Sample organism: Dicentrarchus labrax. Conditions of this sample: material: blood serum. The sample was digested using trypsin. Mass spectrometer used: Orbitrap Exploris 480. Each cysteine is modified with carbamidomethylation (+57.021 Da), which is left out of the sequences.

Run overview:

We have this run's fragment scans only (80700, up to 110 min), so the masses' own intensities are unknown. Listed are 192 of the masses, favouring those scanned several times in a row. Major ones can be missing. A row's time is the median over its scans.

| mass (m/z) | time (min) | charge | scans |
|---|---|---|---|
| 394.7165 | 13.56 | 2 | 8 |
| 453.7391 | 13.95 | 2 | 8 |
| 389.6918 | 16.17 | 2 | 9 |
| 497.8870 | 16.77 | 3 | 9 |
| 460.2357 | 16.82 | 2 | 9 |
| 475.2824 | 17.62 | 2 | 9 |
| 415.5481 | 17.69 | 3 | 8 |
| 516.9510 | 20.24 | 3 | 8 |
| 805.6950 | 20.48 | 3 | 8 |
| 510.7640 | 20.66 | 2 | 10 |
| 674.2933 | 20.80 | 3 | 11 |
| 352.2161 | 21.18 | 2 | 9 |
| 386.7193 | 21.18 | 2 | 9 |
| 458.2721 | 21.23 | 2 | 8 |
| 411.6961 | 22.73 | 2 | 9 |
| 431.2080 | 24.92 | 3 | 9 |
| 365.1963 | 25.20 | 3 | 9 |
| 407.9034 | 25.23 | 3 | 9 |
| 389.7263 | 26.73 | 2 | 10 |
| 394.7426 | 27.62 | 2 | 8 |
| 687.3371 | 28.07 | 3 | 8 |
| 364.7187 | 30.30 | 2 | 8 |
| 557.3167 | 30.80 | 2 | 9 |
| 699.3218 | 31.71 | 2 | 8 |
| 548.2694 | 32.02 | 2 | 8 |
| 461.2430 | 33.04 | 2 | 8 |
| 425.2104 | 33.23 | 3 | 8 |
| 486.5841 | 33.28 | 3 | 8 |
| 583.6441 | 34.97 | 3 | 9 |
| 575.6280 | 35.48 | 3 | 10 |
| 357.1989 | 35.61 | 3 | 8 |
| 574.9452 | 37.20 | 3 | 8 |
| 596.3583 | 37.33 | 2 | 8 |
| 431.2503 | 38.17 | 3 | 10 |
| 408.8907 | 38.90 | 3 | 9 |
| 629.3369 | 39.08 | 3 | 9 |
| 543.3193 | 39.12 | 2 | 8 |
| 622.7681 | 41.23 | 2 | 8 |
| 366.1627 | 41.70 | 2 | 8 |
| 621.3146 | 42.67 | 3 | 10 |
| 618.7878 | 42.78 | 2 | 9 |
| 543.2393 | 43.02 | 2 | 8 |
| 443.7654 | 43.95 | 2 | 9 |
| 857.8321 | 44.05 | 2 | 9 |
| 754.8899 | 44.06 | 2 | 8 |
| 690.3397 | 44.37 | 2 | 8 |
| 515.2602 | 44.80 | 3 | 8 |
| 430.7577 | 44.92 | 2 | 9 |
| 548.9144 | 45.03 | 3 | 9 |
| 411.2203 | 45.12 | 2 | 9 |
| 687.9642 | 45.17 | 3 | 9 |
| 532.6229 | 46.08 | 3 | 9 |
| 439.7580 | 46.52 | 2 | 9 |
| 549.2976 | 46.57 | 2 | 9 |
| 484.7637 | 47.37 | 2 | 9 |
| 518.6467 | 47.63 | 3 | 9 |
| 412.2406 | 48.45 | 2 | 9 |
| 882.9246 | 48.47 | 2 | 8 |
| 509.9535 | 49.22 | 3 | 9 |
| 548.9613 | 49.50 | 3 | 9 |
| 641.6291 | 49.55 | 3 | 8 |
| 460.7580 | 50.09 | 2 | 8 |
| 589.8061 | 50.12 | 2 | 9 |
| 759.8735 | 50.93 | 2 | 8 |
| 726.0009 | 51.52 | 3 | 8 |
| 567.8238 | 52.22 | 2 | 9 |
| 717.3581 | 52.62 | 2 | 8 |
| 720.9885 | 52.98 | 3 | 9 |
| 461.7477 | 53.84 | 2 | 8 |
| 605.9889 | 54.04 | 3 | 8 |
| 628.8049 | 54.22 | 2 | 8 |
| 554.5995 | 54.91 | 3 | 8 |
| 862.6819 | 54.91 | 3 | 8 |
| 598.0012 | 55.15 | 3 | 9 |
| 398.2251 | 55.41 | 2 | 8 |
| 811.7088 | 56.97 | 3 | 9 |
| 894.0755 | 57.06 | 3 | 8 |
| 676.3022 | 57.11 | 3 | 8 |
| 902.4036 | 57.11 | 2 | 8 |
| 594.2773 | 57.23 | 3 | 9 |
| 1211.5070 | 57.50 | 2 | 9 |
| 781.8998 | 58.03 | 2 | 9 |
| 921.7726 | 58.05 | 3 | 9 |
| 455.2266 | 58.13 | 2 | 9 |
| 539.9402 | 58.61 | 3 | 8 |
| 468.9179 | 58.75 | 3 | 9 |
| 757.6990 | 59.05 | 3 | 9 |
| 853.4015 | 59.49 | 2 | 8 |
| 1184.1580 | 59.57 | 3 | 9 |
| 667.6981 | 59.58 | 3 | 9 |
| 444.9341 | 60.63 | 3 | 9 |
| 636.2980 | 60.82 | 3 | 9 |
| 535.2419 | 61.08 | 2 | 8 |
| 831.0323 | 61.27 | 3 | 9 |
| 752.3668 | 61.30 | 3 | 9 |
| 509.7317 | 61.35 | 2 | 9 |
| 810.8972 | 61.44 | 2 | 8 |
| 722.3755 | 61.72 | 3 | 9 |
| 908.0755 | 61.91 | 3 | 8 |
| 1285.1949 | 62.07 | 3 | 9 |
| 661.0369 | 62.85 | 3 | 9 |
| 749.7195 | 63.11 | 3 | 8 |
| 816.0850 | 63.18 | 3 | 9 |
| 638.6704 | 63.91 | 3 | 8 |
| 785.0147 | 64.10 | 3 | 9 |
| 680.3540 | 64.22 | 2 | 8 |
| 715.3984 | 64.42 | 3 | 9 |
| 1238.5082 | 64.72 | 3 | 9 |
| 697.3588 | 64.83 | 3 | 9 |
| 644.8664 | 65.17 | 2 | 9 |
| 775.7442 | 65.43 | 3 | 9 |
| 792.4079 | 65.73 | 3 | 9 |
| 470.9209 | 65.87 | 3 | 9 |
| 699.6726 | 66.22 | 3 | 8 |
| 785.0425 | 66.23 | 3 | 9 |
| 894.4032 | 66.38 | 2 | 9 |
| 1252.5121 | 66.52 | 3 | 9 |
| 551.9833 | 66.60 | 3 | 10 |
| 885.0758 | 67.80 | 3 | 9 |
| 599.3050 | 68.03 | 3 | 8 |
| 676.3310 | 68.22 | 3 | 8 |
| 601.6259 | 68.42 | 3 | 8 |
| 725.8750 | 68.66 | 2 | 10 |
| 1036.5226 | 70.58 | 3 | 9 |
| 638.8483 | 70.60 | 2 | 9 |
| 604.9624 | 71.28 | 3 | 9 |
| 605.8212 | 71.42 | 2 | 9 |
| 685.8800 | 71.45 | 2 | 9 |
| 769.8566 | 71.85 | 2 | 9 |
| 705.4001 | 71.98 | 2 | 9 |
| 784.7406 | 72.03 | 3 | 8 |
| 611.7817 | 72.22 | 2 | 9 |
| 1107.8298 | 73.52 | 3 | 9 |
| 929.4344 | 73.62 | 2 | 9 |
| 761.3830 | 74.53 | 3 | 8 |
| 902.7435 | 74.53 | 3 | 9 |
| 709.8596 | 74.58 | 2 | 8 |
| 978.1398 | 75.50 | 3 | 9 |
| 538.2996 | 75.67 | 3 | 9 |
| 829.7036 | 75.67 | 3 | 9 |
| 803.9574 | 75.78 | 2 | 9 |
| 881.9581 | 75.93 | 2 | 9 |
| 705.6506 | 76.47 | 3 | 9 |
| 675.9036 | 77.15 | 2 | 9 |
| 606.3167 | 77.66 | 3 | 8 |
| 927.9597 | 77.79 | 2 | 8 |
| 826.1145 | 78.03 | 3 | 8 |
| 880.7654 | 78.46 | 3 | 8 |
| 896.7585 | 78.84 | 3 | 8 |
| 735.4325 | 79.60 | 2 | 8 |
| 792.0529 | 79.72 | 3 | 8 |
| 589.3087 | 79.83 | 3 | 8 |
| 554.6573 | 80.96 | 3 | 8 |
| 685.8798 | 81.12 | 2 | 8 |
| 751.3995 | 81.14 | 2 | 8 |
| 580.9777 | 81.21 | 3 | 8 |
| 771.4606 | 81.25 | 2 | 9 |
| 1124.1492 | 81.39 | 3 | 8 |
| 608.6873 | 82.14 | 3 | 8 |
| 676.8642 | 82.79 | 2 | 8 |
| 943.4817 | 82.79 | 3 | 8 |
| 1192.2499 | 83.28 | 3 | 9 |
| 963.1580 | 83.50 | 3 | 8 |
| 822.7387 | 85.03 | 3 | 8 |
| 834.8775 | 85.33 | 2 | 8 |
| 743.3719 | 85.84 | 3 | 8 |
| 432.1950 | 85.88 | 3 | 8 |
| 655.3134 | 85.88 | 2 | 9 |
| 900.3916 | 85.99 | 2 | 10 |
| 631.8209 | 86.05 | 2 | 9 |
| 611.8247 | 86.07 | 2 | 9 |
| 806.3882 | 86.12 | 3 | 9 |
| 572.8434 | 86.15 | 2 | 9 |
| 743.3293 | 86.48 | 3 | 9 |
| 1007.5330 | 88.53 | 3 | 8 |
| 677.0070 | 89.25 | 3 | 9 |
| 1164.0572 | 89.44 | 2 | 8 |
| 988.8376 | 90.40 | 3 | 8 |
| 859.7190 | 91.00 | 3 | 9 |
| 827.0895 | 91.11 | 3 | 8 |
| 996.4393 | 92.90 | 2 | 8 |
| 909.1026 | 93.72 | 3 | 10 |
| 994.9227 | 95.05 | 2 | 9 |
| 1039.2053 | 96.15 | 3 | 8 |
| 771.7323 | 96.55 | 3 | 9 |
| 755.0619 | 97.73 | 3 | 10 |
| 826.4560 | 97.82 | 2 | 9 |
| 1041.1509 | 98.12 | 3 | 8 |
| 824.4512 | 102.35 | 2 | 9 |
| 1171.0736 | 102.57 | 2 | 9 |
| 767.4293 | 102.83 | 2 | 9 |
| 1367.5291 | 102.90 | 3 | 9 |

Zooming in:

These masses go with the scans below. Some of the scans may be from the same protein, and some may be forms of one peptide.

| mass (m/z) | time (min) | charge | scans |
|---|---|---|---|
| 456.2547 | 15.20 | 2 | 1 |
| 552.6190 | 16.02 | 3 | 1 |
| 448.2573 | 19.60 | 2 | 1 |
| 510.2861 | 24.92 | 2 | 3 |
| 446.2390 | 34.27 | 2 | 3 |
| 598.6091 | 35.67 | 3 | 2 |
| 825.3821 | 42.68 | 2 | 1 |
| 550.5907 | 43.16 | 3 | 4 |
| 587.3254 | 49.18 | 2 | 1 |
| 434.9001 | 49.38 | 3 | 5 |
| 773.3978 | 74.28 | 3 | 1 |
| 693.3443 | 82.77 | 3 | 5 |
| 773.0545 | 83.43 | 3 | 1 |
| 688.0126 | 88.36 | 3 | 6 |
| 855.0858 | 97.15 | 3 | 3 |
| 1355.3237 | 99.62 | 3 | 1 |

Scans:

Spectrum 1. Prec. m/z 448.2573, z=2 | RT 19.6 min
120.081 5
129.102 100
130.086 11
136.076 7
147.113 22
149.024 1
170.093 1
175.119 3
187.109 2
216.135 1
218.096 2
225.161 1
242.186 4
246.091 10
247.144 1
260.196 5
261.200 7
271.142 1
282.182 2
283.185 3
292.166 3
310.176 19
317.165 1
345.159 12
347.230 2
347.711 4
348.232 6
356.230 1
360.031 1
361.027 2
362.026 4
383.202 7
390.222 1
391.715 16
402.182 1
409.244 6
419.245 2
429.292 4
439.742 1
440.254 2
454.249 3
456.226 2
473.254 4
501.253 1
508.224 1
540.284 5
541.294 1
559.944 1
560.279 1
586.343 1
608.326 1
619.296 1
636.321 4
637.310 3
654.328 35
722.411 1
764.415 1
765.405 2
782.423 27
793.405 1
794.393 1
Assignment: IKNMVYK
How sure: high
Peak identities: y1 = 147.113, y2 = 310.176, y3 = 409.244, y4 = 540.284, y5 = 654.328, y6 = 782.423, y6 2+ = 391.715, b2 = 242.186, b3 = 356.230, b5 = 586.343, y1-H2O = 129.102, y1-NH3 = 130.086, y2-H2O = 292.166, y6-NH3 2+ = 383.202, b2-NH3 = 225.161, parent-NH3 2+ = 439.742, int NM-CO = 218.096, int NM = 246.091, int NMV = 345.159, int KNMV = 473.254, int NMVY = 508.224, imm(Y) = 136.076

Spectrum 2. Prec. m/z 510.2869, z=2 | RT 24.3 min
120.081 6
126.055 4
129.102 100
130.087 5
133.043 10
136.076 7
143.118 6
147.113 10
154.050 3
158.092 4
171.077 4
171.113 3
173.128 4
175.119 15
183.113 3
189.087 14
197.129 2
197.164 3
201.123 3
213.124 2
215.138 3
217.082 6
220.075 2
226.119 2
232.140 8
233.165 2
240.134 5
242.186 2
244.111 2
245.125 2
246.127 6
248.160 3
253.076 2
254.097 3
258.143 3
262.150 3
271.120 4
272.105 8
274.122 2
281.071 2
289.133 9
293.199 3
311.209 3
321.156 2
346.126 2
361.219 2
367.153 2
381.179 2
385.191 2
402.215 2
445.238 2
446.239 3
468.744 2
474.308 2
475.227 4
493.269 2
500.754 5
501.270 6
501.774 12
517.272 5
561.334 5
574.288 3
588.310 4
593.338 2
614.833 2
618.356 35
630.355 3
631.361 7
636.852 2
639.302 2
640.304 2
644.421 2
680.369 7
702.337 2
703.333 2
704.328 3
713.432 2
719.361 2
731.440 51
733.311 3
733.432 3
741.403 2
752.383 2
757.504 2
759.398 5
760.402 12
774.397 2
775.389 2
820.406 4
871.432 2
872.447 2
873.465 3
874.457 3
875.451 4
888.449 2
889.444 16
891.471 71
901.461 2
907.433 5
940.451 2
Assignment: KCLGSLVSR
How sure: high
Peak identities: y1 = 175.119, y2 = 262.150, y3 = 361.219, y4 = 474.308, y5 = 561.334, y6 = 618.356, y7 = 731.440, y8 = 891.471, y8 2+ = 446.239, b2 = 289.133, b3 = 402.215, y1-NH3 = 158.092, y2-NH3 = 245.125, y7-H2O = 713.432, y8-H2O = 873.465, b2-H2O = 271.120, b2-NH3 = 272.105, b3-NH3 = 385.191, parent-NH3 2+ = 501.774, int LGS-H2O = 240.134, int LGS = 258.143, imm(C(cam)) = 133.043

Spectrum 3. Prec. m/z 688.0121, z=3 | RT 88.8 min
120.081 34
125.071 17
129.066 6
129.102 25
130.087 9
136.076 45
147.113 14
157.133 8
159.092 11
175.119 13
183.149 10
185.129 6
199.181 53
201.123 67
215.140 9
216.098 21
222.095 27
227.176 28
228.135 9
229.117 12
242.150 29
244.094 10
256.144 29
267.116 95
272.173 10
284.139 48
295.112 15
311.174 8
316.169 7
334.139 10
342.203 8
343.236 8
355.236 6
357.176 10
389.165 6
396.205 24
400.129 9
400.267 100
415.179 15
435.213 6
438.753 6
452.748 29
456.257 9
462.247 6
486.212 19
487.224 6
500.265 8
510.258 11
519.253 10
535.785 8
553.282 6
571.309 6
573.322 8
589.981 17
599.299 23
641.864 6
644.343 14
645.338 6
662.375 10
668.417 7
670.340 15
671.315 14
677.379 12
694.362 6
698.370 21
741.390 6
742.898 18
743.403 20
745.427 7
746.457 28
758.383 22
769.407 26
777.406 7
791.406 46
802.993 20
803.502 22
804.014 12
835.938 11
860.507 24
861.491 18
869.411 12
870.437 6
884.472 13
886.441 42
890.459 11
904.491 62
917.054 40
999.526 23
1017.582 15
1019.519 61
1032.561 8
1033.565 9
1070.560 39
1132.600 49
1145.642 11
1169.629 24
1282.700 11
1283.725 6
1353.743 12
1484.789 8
Assignment: MYPWMALVAIQNEDPRK
How sure: high
Peak identities: y1 = 147.113, y3 = 400.267, y5 = 644.343, y6 = 758.383, y7 = 886.441, y8 = 999.526, y8 2+ = 500.265, y9 = 1070.560, y9 2+ = 535.785, y10 = 1169.629, y11 = 1282.700, y11 2+ = 641.864, y12 = 1353.743, y12 2+ = 677.379, y13 = 1484.789, y13 2+ = 742.898, y14 2+ = 835.938, y15 2+ = 884.472, y15 3+ = 589.981, b2 = 295.112, y1-H2O = 129.102, y1-NH3 = 130.087, y7-NH3 = 869.411, y7-NH3 2+ = 435.213, a2 = 267.116, int MAL = 316.169, int ALVA = 355.236, int WMA = 389.165, int PWM = 415.179, int PWMAL = 599.299, int PWMALV = 698.370, imm(Y) = 136.076, imm(W) = 159.092, y13 2+ M+1 = 743.403

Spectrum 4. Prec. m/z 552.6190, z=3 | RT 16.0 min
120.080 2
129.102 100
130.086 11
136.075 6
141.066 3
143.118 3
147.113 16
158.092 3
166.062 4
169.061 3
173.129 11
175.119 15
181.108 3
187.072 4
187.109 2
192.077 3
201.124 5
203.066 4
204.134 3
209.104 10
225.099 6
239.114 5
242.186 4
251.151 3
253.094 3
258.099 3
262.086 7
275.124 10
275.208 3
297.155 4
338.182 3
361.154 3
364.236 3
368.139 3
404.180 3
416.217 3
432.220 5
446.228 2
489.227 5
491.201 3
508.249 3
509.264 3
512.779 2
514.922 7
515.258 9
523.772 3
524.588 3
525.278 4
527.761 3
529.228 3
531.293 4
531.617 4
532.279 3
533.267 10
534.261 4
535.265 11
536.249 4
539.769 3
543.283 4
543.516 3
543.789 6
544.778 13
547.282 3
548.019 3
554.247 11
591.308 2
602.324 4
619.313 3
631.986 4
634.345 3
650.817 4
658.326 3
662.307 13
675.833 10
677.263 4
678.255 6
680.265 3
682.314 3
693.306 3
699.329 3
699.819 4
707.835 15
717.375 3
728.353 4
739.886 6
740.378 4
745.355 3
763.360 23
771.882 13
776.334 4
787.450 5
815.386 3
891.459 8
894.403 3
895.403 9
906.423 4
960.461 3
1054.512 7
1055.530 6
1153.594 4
Assignment: IKNM(+15.99)VYKTETQER
How sure: high
Peak identities: y1 = 175.119, y3 = 432.220, y4 = 533.267, y5 = 662.307, y6 = 763.360, y7 = 891.459, y7 2+ = 446.228, y8 = 1054.512, y8 2+ = 527.761, y9 = 1153.594, y10 2+ = 650.817, y11 2+ = 707.835, y12 2+ = 771.882, y12 3+ = 514.922, b2 = 242.186, b5 = 602.324, y1-NH3 = 158.092, y4-H2O = 515.258, y6-H2O = 745.355, y11-CH4SO 2+ = 675.833, y11-NH3 2+ = 699.329, y12-CH4SO 2+ = 739.886, int NM(+15.99)V = 361.154, imm(Y) = 136.075

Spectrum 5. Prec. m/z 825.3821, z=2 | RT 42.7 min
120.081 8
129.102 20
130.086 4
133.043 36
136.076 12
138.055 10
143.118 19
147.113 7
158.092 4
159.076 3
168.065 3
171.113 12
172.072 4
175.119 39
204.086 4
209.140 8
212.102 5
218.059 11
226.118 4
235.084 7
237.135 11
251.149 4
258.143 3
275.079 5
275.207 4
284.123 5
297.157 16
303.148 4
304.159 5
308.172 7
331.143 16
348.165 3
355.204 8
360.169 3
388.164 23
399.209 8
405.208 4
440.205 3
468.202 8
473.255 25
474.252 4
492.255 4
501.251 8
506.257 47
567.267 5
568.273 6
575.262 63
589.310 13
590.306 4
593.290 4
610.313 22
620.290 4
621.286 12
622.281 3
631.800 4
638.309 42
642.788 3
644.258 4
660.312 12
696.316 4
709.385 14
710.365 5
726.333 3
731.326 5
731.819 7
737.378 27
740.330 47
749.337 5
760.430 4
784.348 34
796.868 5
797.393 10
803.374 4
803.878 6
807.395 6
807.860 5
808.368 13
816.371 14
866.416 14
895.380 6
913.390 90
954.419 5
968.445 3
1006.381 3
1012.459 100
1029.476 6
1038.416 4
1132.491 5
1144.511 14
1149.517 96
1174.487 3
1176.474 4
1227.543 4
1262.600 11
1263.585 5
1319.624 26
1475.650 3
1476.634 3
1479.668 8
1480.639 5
Assignment: GLCGLHVEYDTTER
How sure: high
Peak identities: y1 = 175.119, y2 = 304.159, y3 = 405.208, y4 = 506.257, y5 = 621.286, y6 = 784.348, y7 = 913.390, y8 = 1012.459, y9 = 1149.517, y9 2+ = 575.262, y10 = 1262.600, y10 2+ = 631.800, y11 = 1319.624, y11 2+ = 660.312, y12 2+ = 740.330, y13 2+ = 796.868, b2 = 171.113, b3 = 331.143, b4 = 388.164, b5 = 501.251, b6 = 638.309, b7 = 737.378, b8 = 866.416, b9 = 1029.476, b10 = 1144.511, b13 = 1475.650, y1-NH3 = 158.092, y7-H2O = 895.380, y9-NH3 = 1132.491, y12-H2O 2+ = 731.326, y12-NH3 2+ = 731.819, b11-H2O = 1227.543, a2 = 143.118, a3 = 303.148, a4 = 360.169, a5 = 473.255, a6 = 610.313, a7 = 709.385, parent-H2O 2+ = 816.371, int HV-CO = 209.140, int CG = 218.059, int HV = 237.135, int LH = 251.149, int GLH = 308.172, int CGLH = 468.202, imm(C(cam)) = 133.043, imm(Y) = 136.076

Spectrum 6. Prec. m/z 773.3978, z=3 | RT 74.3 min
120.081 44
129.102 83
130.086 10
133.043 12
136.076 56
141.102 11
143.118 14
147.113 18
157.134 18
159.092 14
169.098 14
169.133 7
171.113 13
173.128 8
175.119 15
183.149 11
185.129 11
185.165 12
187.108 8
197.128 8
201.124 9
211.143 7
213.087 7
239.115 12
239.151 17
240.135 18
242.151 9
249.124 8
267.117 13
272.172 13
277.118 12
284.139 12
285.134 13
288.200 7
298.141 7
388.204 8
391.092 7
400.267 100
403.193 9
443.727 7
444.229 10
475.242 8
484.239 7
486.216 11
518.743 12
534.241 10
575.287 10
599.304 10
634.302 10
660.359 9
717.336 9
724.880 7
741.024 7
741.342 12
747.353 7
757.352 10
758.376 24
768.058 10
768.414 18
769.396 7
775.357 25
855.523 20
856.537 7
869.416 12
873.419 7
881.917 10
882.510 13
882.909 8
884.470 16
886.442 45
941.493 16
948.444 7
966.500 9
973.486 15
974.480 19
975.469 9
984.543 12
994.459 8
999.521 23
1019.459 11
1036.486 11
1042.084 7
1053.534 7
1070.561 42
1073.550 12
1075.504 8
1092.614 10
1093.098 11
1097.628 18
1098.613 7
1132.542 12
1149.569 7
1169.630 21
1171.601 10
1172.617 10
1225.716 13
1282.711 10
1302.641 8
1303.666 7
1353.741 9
Against scan 3, this peptide measures about 256.16 Da heavier. The peaks in common include that scan's y6, y7, y8, y9, y10, y11, y12 and y15 2+.
Assignment: QKMYPWMALVAIQNEDPRK
How sure: high
Peak identities: y1 = 147.113, y3 = 400.267, y6 = 758.376, y7 = 886.442, y7 2+ = 443.727, y8 = 999.521, y9 = 1070.561, y10 = 1169.630, y11 = 1282.711, y12 = 1353.741, y15 2+ = 884.470, b3 = 388.204, b8 = 1036.486, b8 2+ = 518.743, b9 = 1149.569, b9 2+ = 575.287, y1-H2O = 129.102, y1-NH3 = 130.086, y6-NH3 = 741.342, y7-NH3 = 869.416, y9-NH3 = 1053.534, b2-H2O = 239.151, b2-NH3 = 240.135, b2-H2O 2+ = 120.081, b4-NH3 = 534.241, b8-NH3 = 1019.459, b9-NH3 = 1132.542, b11-NH3 = 1302.641, int VA-CO = 143.118, int AL-CO = 157.134, int VA = 171.113, int AL = 185.129, int DP = 213.087, int IQ = 242.151, int PW = 284.139, int PWMA = 486.216, int PWMAL = 599.304, imm(Y) = 136.076, imm(W) = 159.092

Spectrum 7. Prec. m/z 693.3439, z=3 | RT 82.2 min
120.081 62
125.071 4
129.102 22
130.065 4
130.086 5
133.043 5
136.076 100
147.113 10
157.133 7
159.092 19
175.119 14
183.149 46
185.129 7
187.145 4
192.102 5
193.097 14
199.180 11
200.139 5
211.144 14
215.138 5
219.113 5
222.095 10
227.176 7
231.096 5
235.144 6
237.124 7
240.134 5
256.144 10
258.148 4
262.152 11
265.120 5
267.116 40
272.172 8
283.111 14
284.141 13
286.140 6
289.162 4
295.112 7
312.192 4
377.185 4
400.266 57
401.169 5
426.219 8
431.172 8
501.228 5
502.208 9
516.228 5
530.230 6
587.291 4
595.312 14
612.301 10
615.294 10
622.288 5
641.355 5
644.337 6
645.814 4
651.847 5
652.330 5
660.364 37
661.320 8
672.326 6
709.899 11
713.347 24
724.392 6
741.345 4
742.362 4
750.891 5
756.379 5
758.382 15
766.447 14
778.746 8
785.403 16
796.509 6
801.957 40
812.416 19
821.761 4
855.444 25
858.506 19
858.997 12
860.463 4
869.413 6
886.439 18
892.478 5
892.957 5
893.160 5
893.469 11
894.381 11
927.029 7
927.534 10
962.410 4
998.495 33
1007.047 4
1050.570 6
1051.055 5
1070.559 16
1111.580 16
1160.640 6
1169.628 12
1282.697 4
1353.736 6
Relative to scan 3, this peptide measures about 16.00 Da heavier. Recurring here: that scan's y3, y5, y6, y7, y9, y10, y11 and y12. Shifted by that mass, divided by the ion's charge: scan 3's y13 2+ to 750.891, y15 3+ to 595.312.
Assignment: MYPWM(+15.99)ALVAIQNEDPRK
How sure: high
Peak identities: y1 = 147.113, y3 = 400.266, y4 2+ = 258.148, y5 = 644.337, y6 = 758.382, y7 = 886.439, y9 = 1070.559, y10 = 1169.628, y11 = 1282.697, y12 = 1353.736, y13 2+ = 750.891, y15 3+ = 595.312, b2 = 295.112, y1-H2O = 129.102, y1-NH3 = 130.086, y6-NH3 = 741.345, y7-NH3 = 869.413, a2 = 267.116, int PWM(+15.99) = 431.172, int PWM(+15.99)A = 502.208, int PWM(+15.99)AL = 615.294, imm(Y) = 136.076, imm(W) = 159.092

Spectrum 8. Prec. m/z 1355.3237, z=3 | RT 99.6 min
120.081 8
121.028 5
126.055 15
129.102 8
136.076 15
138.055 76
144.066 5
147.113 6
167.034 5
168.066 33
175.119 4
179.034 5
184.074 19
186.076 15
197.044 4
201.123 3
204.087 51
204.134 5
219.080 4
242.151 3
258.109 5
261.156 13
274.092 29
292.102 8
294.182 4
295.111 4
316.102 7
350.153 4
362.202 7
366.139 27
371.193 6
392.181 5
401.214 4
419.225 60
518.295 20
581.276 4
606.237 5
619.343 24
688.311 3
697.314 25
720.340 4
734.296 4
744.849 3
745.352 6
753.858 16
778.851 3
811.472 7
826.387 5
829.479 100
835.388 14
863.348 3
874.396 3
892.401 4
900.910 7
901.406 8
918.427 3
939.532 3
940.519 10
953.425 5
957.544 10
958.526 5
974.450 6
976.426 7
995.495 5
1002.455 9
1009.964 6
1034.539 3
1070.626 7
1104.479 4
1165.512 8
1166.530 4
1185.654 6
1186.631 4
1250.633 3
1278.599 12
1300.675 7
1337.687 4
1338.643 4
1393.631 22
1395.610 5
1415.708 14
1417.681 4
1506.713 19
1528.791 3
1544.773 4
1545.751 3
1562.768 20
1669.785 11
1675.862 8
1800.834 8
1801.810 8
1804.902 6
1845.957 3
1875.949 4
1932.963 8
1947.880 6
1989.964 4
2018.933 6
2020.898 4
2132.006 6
Assignment: TETQEREQYLDIYMFAIGAEIFDDDLQPLTVGTGGK
How sure: high
Peak identities: y1 = 147.113, y2 = 204.134, y3 = 261.156, y4 = 362.202, y5 = 419.225, y6 = 518.295, y7 = 619.343, y9 = 829.479, y10 = 957.544, y11 = 1070.626, y12 = 1185.654, y13 = 1300.675, y14 = 1415.708, y15 = 1562.768, y16 = 1675.862, y17 = 1804.902, y18 = 1875.949, y19 = 1932.963, b6 = 745.352, b7 = 874.396, b8 = 1002.455, b9 = 1165.512, b10 = 1278.599, b11 = 1393.631, b11 2+ = 697.314, b12 = 1506.713, b12 2+ = 753.858, b13 = 1669.785, b13 2+ = 835.388, b14 = 1800.834, b14 2+ = 900.910, b15 = 1947.880, b15 2+ = 974.450, b16 = 2018.933, b16 2+ = 1009.964, b17 = 2132.006, y1-H2O = 129.102, y5-H2O = 401.214, y9-H2O = 811.472, y10-H2O = 939.532, y10-NH3 = 940.519, y15-H2O = 1544.773, y15-NH3 = 1545.751, b11-H2O 2+ = 688.311, b12-H2O 2+ = 744.849, b13-H2O 2+ = 826.387, b14-NH3 2+ = 892.401, int TV = 201.123, int LQ = 242.151, int QE = 258.109, int YM = 295.111, int MFA = 350.153, int IGAE = 371.193, int YLD = 392.181, imm(F) = 120.081, imm(Y) = 136.076, b14 2+ M+1 = 901.406

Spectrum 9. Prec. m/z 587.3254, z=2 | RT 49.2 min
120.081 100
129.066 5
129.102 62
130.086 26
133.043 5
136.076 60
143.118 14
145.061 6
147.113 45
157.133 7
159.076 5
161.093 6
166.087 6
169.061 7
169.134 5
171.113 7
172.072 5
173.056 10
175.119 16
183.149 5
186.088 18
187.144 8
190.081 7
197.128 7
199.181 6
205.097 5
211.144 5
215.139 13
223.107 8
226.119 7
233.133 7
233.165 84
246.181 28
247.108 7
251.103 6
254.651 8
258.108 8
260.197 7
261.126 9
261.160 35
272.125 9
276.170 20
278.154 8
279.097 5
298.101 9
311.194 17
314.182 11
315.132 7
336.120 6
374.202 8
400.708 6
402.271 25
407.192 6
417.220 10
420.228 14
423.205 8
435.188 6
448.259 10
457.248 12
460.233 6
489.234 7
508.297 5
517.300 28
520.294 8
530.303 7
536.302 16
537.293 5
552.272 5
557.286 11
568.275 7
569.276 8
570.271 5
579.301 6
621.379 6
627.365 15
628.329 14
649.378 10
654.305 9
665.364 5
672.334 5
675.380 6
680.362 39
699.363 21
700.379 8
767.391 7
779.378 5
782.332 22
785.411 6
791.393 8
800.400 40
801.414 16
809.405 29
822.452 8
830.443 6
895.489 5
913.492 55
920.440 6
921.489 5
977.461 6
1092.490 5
Assignment: FILTAAHCLK
How sure: high
Peak identities: y1 = 147.113, y2 = 260.197, y3 = 420.228, y4 = 557.286, y5 = 628.329, y6 = 699.363, y7 2+ = 400.708, y8 = 913.492, y8 2+ = 457.248, b2 = 261.160, y1-H2O = 129.102, y1-NH3 = 130.086, y8-H2O = 895.489, a2 = 233.165, imm(F) = 120.081, imm(C(cam)) = 133.043

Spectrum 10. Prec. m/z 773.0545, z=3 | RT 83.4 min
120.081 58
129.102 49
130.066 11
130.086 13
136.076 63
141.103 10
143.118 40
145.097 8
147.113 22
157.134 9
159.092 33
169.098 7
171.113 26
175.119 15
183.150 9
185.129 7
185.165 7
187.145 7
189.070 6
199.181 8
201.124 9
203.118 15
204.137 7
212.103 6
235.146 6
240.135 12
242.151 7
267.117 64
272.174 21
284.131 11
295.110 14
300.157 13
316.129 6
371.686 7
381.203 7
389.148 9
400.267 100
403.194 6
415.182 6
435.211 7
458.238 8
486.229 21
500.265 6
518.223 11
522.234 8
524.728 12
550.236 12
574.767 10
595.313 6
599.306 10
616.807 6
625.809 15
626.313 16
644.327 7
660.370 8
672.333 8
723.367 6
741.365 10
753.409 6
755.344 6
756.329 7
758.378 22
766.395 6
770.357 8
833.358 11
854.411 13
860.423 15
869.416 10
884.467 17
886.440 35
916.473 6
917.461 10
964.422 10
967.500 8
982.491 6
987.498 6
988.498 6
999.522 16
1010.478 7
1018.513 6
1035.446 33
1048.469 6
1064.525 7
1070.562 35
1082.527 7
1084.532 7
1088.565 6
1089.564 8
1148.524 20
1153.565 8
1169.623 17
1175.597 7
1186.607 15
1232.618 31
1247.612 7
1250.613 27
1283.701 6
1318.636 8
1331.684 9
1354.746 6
Compared with scan 6, the neutral mass is about 1.03 Da lighter. The peaks in common include scan 6's y1, y3, y6, y7, y8, y9, y10 and y15 2+. Moved by the same mass, divided by the ion's charge: that scan's b8 to 1035.446, b8 2+ to 518.223, b9 to 1148.524, b9 2+ to 574.767.
Assignment: (-17.03)-QKM(+15.99)YPWMALVAIQNEDPRK
How sure: high
Peak identities: y1 = 147.113, y3 = 400.267, y5 = 644.327, y6 = 758.378, y7 = 886.440, y8 = 999.522, y8 2+ = 500.265, y9 = 1070.562, y10 = 1169.623, y15 2+ = 884.467, b2 = 240.135, b4 = 550.236, b6 = 833.358, b8 = 1035.446, b8 2+ = 518.223, b9 = 1148.524, b9 2+ = 574.767, b10 = 1247.612, b11 = 1318.636, y1-H2O = 129.102, y1-NH3 = 130.086, y7-NH3 = 869.416, y7-NH3 2+ = 435.211, y8-NH3 = 982.491, b9-CH4SO = 1084.532, int PWM = 415.182, imm(Y) = 136.076, imm(W) = 159.092
Probable co-eluting peptide: M(+15.99)FPADLMQSLM(+15.99)TK/2 at m/z 772.86, with b2 = 295.110, y5 = 595.313, y6 = 723.367, y7 = 854.411, y8 = 967.500, y9 = 1082.527, y10 = 1153.565, y11 = 1250.613

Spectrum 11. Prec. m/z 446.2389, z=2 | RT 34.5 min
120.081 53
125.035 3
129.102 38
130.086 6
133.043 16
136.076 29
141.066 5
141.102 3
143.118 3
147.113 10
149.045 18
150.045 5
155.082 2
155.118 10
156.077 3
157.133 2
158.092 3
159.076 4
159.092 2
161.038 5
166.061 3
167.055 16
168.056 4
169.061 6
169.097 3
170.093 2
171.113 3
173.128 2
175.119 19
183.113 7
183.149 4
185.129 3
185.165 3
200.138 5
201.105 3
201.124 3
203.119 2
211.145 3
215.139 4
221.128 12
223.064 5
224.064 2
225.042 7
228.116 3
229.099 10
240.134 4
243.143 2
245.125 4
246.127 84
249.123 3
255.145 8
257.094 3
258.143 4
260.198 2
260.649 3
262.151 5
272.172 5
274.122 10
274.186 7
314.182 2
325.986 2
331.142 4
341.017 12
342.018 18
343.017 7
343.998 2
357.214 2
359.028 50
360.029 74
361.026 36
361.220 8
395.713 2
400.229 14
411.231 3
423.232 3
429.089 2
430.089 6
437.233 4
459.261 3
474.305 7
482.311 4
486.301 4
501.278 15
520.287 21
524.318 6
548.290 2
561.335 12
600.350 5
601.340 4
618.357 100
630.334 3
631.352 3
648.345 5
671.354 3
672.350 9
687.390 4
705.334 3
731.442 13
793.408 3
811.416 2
Against scan 2, this peptide measures about 128.10 Da lighter. The peaks in common include scan 2's y1, y2, y3, y4, y5, y6 and y7. Shifted by that mass: that scan's b3 to 274.122 (b2 here).
Assignment: CLGSLVSR
How sure: high
Peak identities: y1 = 175.119, y2 = 262.151, y3 = 361.220, y4 = 474.305, y5 = 561.335, y6 = 618.357, y7 = 731.442, b2 = 274.122, b3 = 331.142, b6 = 630.334, y1-NH3 = 158.092, y2-NH3 = 245.125, y6-H2O = 600.350, a1 = 133.043, a2 = 246.127, parent-H2O 2+ = 437.233, int LGS-H2O = 240.134, int LGS = 258.143, int GSLV = 357.214
Probable co-eluting peptide: NKAPIYFTGAPR/3 at m/z 445.58, with b2 = 243.143, y2 = 272.172, b3 = 314.182, y4 = 400.229, y5 = 501.278, b5 = 524.318, y6 = 648.345, y7 = 811.416

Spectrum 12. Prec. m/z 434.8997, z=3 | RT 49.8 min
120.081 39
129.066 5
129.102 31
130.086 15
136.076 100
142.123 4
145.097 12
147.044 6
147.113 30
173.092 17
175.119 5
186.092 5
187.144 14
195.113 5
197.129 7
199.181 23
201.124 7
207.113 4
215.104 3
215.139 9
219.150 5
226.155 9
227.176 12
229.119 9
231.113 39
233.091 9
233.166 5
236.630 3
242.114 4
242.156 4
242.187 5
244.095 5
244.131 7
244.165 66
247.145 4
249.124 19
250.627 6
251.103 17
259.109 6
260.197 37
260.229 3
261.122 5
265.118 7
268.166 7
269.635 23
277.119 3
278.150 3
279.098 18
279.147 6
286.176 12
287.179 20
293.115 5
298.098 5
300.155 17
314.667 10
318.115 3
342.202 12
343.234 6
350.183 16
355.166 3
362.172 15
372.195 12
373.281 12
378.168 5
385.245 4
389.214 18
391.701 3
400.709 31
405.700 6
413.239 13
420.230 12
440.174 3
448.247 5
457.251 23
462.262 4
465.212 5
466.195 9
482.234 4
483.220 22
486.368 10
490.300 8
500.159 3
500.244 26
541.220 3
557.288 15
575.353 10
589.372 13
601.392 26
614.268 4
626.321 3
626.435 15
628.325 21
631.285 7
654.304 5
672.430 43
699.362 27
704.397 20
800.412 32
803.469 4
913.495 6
Against scan 9, this peptide measures about 129.04 Da heavier. Recurring here: scan 9's y2, y3, y4, y5, y6, y7 2+, y8 and y8 2+.
Assignment: EFILTAAHCLK
How sure: high
Peak identities: y1 = 147.113, y2 = 260.197, y3 = 420.230, y4 = 557.288, y4 2+ = 279.147, y5 = 628.325, y5 2+ = 314.667, y6 = 699.362, y6 2+ = 350.183, y7 = 800.412, y7 2+ = 400.709, y8 = 913.495, y8 2+ = 457.251, b2 = 277.119, y1-H2O = 129.102, y1-NH3 = 130.086, y2-H2O = 242.187, y7-H2O 2+ = 391.701, y8-H2O 2+ = 448.247, b2-H2O = 259.109, b3-H2O = 372.195, a2 = 249.124, int LTA-H2O = 268.166, int LTA = 286.176, int AAHC = 440.174, imm(F) = 120.081
Probable co-eluting peptide: KDQQMADLILK/3 at m/z 434.91, with b2 = 244.131, y3 = 373.281, y4 = 486.368, b4 = 500.244, y5 = 601.392, b5 = 631.285, y6 = 672.430, y7 = 803.469

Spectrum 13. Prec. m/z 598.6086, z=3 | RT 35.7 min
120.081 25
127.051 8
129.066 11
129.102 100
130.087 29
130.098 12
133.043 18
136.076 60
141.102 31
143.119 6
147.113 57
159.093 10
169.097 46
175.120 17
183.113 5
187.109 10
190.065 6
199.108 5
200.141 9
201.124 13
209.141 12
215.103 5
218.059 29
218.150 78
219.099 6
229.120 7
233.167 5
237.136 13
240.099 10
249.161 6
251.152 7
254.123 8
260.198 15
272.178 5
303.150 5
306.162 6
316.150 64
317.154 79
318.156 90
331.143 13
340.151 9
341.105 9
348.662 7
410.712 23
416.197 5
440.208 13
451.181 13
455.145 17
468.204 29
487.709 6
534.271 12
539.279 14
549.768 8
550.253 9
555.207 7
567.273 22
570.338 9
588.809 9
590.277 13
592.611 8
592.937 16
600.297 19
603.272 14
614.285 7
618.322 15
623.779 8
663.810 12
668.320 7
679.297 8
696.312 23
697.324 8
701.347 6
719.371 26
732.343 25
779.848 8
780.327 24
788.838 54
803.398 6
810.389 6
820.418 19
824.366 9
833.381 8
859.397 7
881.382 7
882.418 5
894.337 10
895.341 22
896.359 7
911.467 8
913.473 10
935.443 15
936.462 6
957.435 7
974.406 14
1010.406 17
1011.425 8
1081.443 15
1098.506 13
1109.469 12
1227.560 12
Assignment: CGLHVEYDTTERDAK
How sure: high
Peak identities: y1 = 147.113, y2 = 218.150, y5 = 618.322, y6 = 719.371, y7 = 820.418, y7 2+ = 410.712, y8 = 935.443, y9 = 1098.506, y10 = 1227.560, y10 2+ = 614.285, y11 2+ = 663.810, y12 2+ = 732.343, b2 = 218.059, b3 = 331.143, b4 = 468.204, b5 = 567.273, b6 = 696.312, b6 2+ = 348.662, b8 = 974.406, b8 2+ = 487.709, b13 2+ = 788.838, b14 2+ = 824.366, y1-H2O = 129.102, y1-NH3 = 130.087, y2-H2O = 200.141, y2-NH3 = 201.124, y3-NH3 = 316.150, y7-NH3 = 803.398, b13-NH3 2+ = 780.327, a1 = 133.043, a2 = 190.065, a3 = 303.150, a4 = 440.208, a5 = 539.279, a6 = 668.320, parent-H2O 3+ = 592.611, parent-NH3 3+ = 592.937, int HV-CO = 209.141, int VE = 229.120, int HV = 237.136, int LH = 251.152, imm(Y) = 136.076

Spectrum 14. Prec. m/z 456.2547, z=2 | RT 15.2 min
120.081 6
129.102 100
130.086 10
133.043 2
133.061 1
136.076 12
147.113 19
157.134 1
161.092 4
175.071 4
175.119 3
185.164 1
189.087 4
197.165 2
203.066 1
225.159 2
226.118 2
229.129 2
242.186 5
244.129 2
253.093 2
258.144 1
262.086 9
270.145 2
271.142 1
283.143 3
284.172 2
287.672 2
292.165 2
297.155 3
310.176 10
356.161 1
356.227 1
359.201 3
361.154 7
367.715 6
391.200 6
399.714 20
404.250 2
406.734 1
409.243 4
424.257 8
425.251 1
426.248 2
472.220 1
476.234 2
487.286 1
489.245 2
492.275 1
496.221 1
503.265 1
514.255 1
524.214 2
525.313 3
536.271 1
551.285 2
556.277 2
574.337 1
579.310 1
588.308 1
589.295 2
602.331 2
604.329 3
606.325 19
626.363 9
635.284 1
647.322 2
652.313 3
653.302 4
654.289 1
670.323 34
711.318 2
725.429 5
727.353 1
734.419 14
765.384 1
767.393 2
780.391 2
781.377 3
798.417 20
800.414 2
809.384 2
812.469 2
Against scan 1, the neutral mass is about 15.99 Da heavier. Shared peaks include that scan's b2, b3, y1, y2 and y3. Moved by the same mass, divided by the ion's charge: that scan's b5 to 602.331, y4 to 556.277, y5 to 670.323, y6 to 798.417, y6 2+ to 399.714.
Assignment: IKNM(+15.99)VYK
How sure: high
Peak identities: y1 = 147.113, y2 = 310.176, y3 = 409.243, y4 = 556.277, y5 = 670.323, y6 = 798.417, y6 2+ = 399.714, b2 = 242.186, b3 = 356.227, b4 = 503.265, b5 = 602.331, y1-H2O = 129.102, y1-NH3 = 130.086, y2-H2O = 292.165, y5-CH4SO = 606.325, y5-NH3 = 653.302, y6-CH4SO = 734.419, y6-CH4SO 2+ = 367.715, y6-NH3 2+ = 391.200, b2-NH3 = 225.159, a5 = 574.337, parent-CH4SO 2+ = 424.257, int NM(+15.99)V = 361.154, int KNM(+15.99)V = 489.245, int NM(+15.99)VY = 524.214, imm(Y) = 136.076

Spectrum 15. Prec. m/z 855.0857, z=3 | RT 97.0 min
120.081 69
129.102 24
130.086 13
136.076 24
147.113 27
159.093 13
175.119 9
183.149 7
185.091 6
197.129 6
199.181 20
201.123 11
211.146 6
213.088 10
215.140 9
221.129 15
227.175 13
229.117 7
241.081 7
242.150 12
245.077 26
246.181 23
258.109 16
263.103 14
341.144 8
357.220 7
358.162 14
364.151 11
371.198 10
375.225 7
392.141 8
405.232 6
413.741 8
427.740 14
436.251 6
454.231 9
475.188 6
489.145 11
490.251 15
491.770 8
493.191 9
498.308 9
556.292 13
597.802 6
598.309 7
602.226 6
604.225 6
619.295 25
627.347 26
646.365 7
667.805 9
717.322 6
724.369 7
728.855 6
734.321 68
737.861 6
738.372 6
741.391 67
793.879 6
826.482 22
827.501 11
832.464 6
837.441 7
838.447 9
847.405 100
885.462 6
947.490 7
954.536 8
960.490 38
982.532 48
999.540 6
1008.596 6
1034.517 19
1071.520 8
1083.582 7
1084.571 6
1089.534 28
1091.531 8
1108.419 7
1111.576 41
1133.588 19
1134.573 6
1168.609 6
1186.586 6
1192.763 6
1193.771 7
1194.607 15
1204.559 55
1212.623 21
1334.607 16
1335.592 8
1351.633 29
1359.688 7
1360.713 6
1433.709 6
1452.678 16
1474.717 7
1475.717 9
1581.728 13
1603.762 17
Assignment: LRDIENLQETFDEIIDEDEVK
How sure: high
Peak identities: y1 = 147.113, y2 = 246.181, y3 = 375.225, y4 = 490.251, y5 = 619.295, y6 = 734.321, y7 = 847.405, y8 = 960.490, y9 = 1089.534, y10 = 1204.559, y11 = 1351.633, y12 = 1452.678, y13 = 1581.728, b4 = 498.308, b5 = 627.347, b6 = 741.391, b6 2+ = 371.198, b7 2+ = 427.740, b8 = 982.532, b8 2+ = 491.770, b9 = 1111.576, b9 2+ = 556.292, b10 = 1212.623, b11 = 1359.688, b12 = 1474.717, b12 2+ = 737.861, b13 = 1603.762, y1-H2O = 129.102, y1-NH3 = 130.086, y9-H2O = 1071.520, y11-NH3 = 1334.607, y11-NH3 2+ = 667.805, b6-NH3 = 724.369, b7-NH3 = 837.441, b10-H2O = 1194.607, b12-H2O 2+ = 728.855, b13-NH3 2+ = 793.879, a8 = 954.536, a9 = 1083.582, int II-CO = 199.181, int DI-CO = 201.123, int II = 227.175, int DI = 229.117, int LQ = 242.150, int DE = 245.077, int QE = 258.109, int FD = 263.103, int DIE = 358.162, int TFD = 364.151, int DEDE = 489.145, int ETFD = 493.191, imm(F) = 120.081, b12 M+1 = 1475.717

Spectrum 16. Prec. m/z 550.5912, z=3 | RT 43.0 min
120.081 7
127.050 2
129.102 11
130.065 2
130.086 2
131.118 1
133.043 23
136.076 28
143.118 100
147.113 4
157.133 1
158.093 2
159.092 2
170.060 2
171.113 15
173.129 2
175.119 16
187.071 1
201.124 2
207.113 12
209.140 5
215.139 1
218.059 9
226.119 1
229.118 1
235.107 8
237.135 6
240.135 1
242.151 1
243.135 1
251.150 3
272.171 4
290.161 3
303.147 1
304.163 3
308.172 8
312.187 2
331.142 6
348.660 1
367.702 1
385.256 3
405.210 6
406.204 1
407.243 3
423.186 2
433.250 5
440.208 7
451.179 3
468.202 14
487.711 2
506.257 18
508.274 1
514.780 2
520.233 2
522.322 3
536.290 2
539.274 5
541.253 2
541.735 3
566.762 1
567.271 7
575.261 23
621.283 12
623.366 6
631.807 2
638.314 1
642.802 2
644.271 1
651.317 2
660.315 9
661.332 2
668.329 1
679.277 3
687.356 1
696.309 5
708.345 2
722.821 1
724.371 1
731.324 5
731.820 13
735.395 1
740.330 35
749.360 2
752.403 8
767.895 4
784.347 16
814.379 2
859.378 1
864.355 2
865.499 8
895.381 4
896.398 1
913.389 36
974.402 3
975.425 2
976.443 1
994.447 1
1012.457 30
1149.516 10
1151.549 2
The same neutral mass as scan 5, at another charge and at about the same time. Shared peaks include that scan's y6, y7, y8, y9, y9 2+, y10 2+, y11 2+ and y12 2+.
Assignment: GLCGLHVEYDTTER
How sure: high
Peak identities: y1 = 175.119, y2 = 304.163, y3 = 405.210, y4 = 506.257, y5 = 621.283, y6 = 784.347, y7 = 913.389, y8 = 1012.457, y9 = 1149.516, y9 2+ = 575.261, y10 2+ = 631.807, y11 2+ = 660.315, y12 2+ = 740.330, b2 = 171.113, b3 = 331.142, y1-NH3 = 158.093, y7-H2O = 895.381, y8-H2O = 994.447, y12-H2O 2+ = 731.324, y12-NH3 2+ = 731.820, a2 = 143.118, a3 = 303.147, int VE-CO = 201.124, int HV-CO = 209.140, int CG = 218.059, int VE = 229.118, int HV = 237.135, int LH = 251.150, int GLH = 308.172, int CGLH = 468.202, imm(C(cam)) = 133.043, imm(Y) = 136.076

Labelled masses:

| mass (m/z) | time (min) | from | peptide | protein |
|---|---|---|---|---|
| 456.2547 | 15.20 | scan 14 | IKNM(+15.99)VYK | C3/C5 convertase (A0A8C4EH92) |
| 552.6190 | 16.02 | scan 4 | IKNM(+15.99)VYKTETQER | C3/C5 convertase (A0A8C4EH92) |
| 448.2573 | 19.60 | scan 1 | IKNMVYK | C3/C5 convertase (A0A8C4EH92) |
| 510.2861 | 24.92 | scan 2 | KCLGSLVSR | C3/C5 convertase (A0A8C4EH92) |
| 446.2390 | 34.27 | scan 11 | CLGSLVSR | C3/C5 convertase (A0A8C4EH92) |
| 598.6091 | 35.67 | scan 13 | CGLHVEYDTTERDAK | C3/C5 convertase (A0A8C4EH92) |
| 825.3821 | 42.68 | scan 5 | GLCGLHVEYDTTER | C3/C5 convertase (A0A8C4EH92) |
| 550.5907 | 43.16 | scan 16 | GLCGLHVEYDTTER | C3/C5 convertase (A0A8C4EH92) |
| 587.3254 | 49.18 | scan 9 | FILTAAHCLK | C3/C5 convertase (A0A8C4EH92) |
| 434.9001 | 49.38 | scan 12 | EFILTAAHCLK | C3/C5 convertase (A0A8C4EH92) |
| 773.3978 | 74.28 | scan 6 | QKMYPWMALVAIQNEDPRK | C3/C5 convertase (A0A8C4EH92) |
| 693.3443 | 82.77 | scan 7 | MYPWM(+15.99)ALVAIQNEDPRK | C3/C5 convertase (A0A8C4EH92) |
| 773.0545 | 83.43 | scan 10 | (-17.03)-QKM(+15.99)YPWMALVAIQNEDPRK | C3/C5 convertase (A0A8C4EH92) |
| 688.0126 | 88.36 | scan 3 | MYPWMALVAIQNEDPRK | C3/C5 convertase (A0A8C4EH92) |
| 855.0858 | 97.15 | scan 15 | LRDIENLQETFDEIIDEDEVK | C3/C5 convertase (A0A8C4EH92) |
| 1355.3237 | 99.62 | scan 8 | TETQEREQYLDIYMFAIGAEIFDDDLQPLTVGTGGK | C3/C5 convertase (A0A8C4EH92) |

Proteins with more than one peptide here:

- Scans 1, 2, 3, 4, 5, 6, 7, 8, 9, 10, 11, 12, 13, 14, 15 and 16: 12 peptides of C3/C5 convertase (LOC127363596, A0A8C4EH92). These scans cover residues 411-453 and 458-533 of its 775 residues.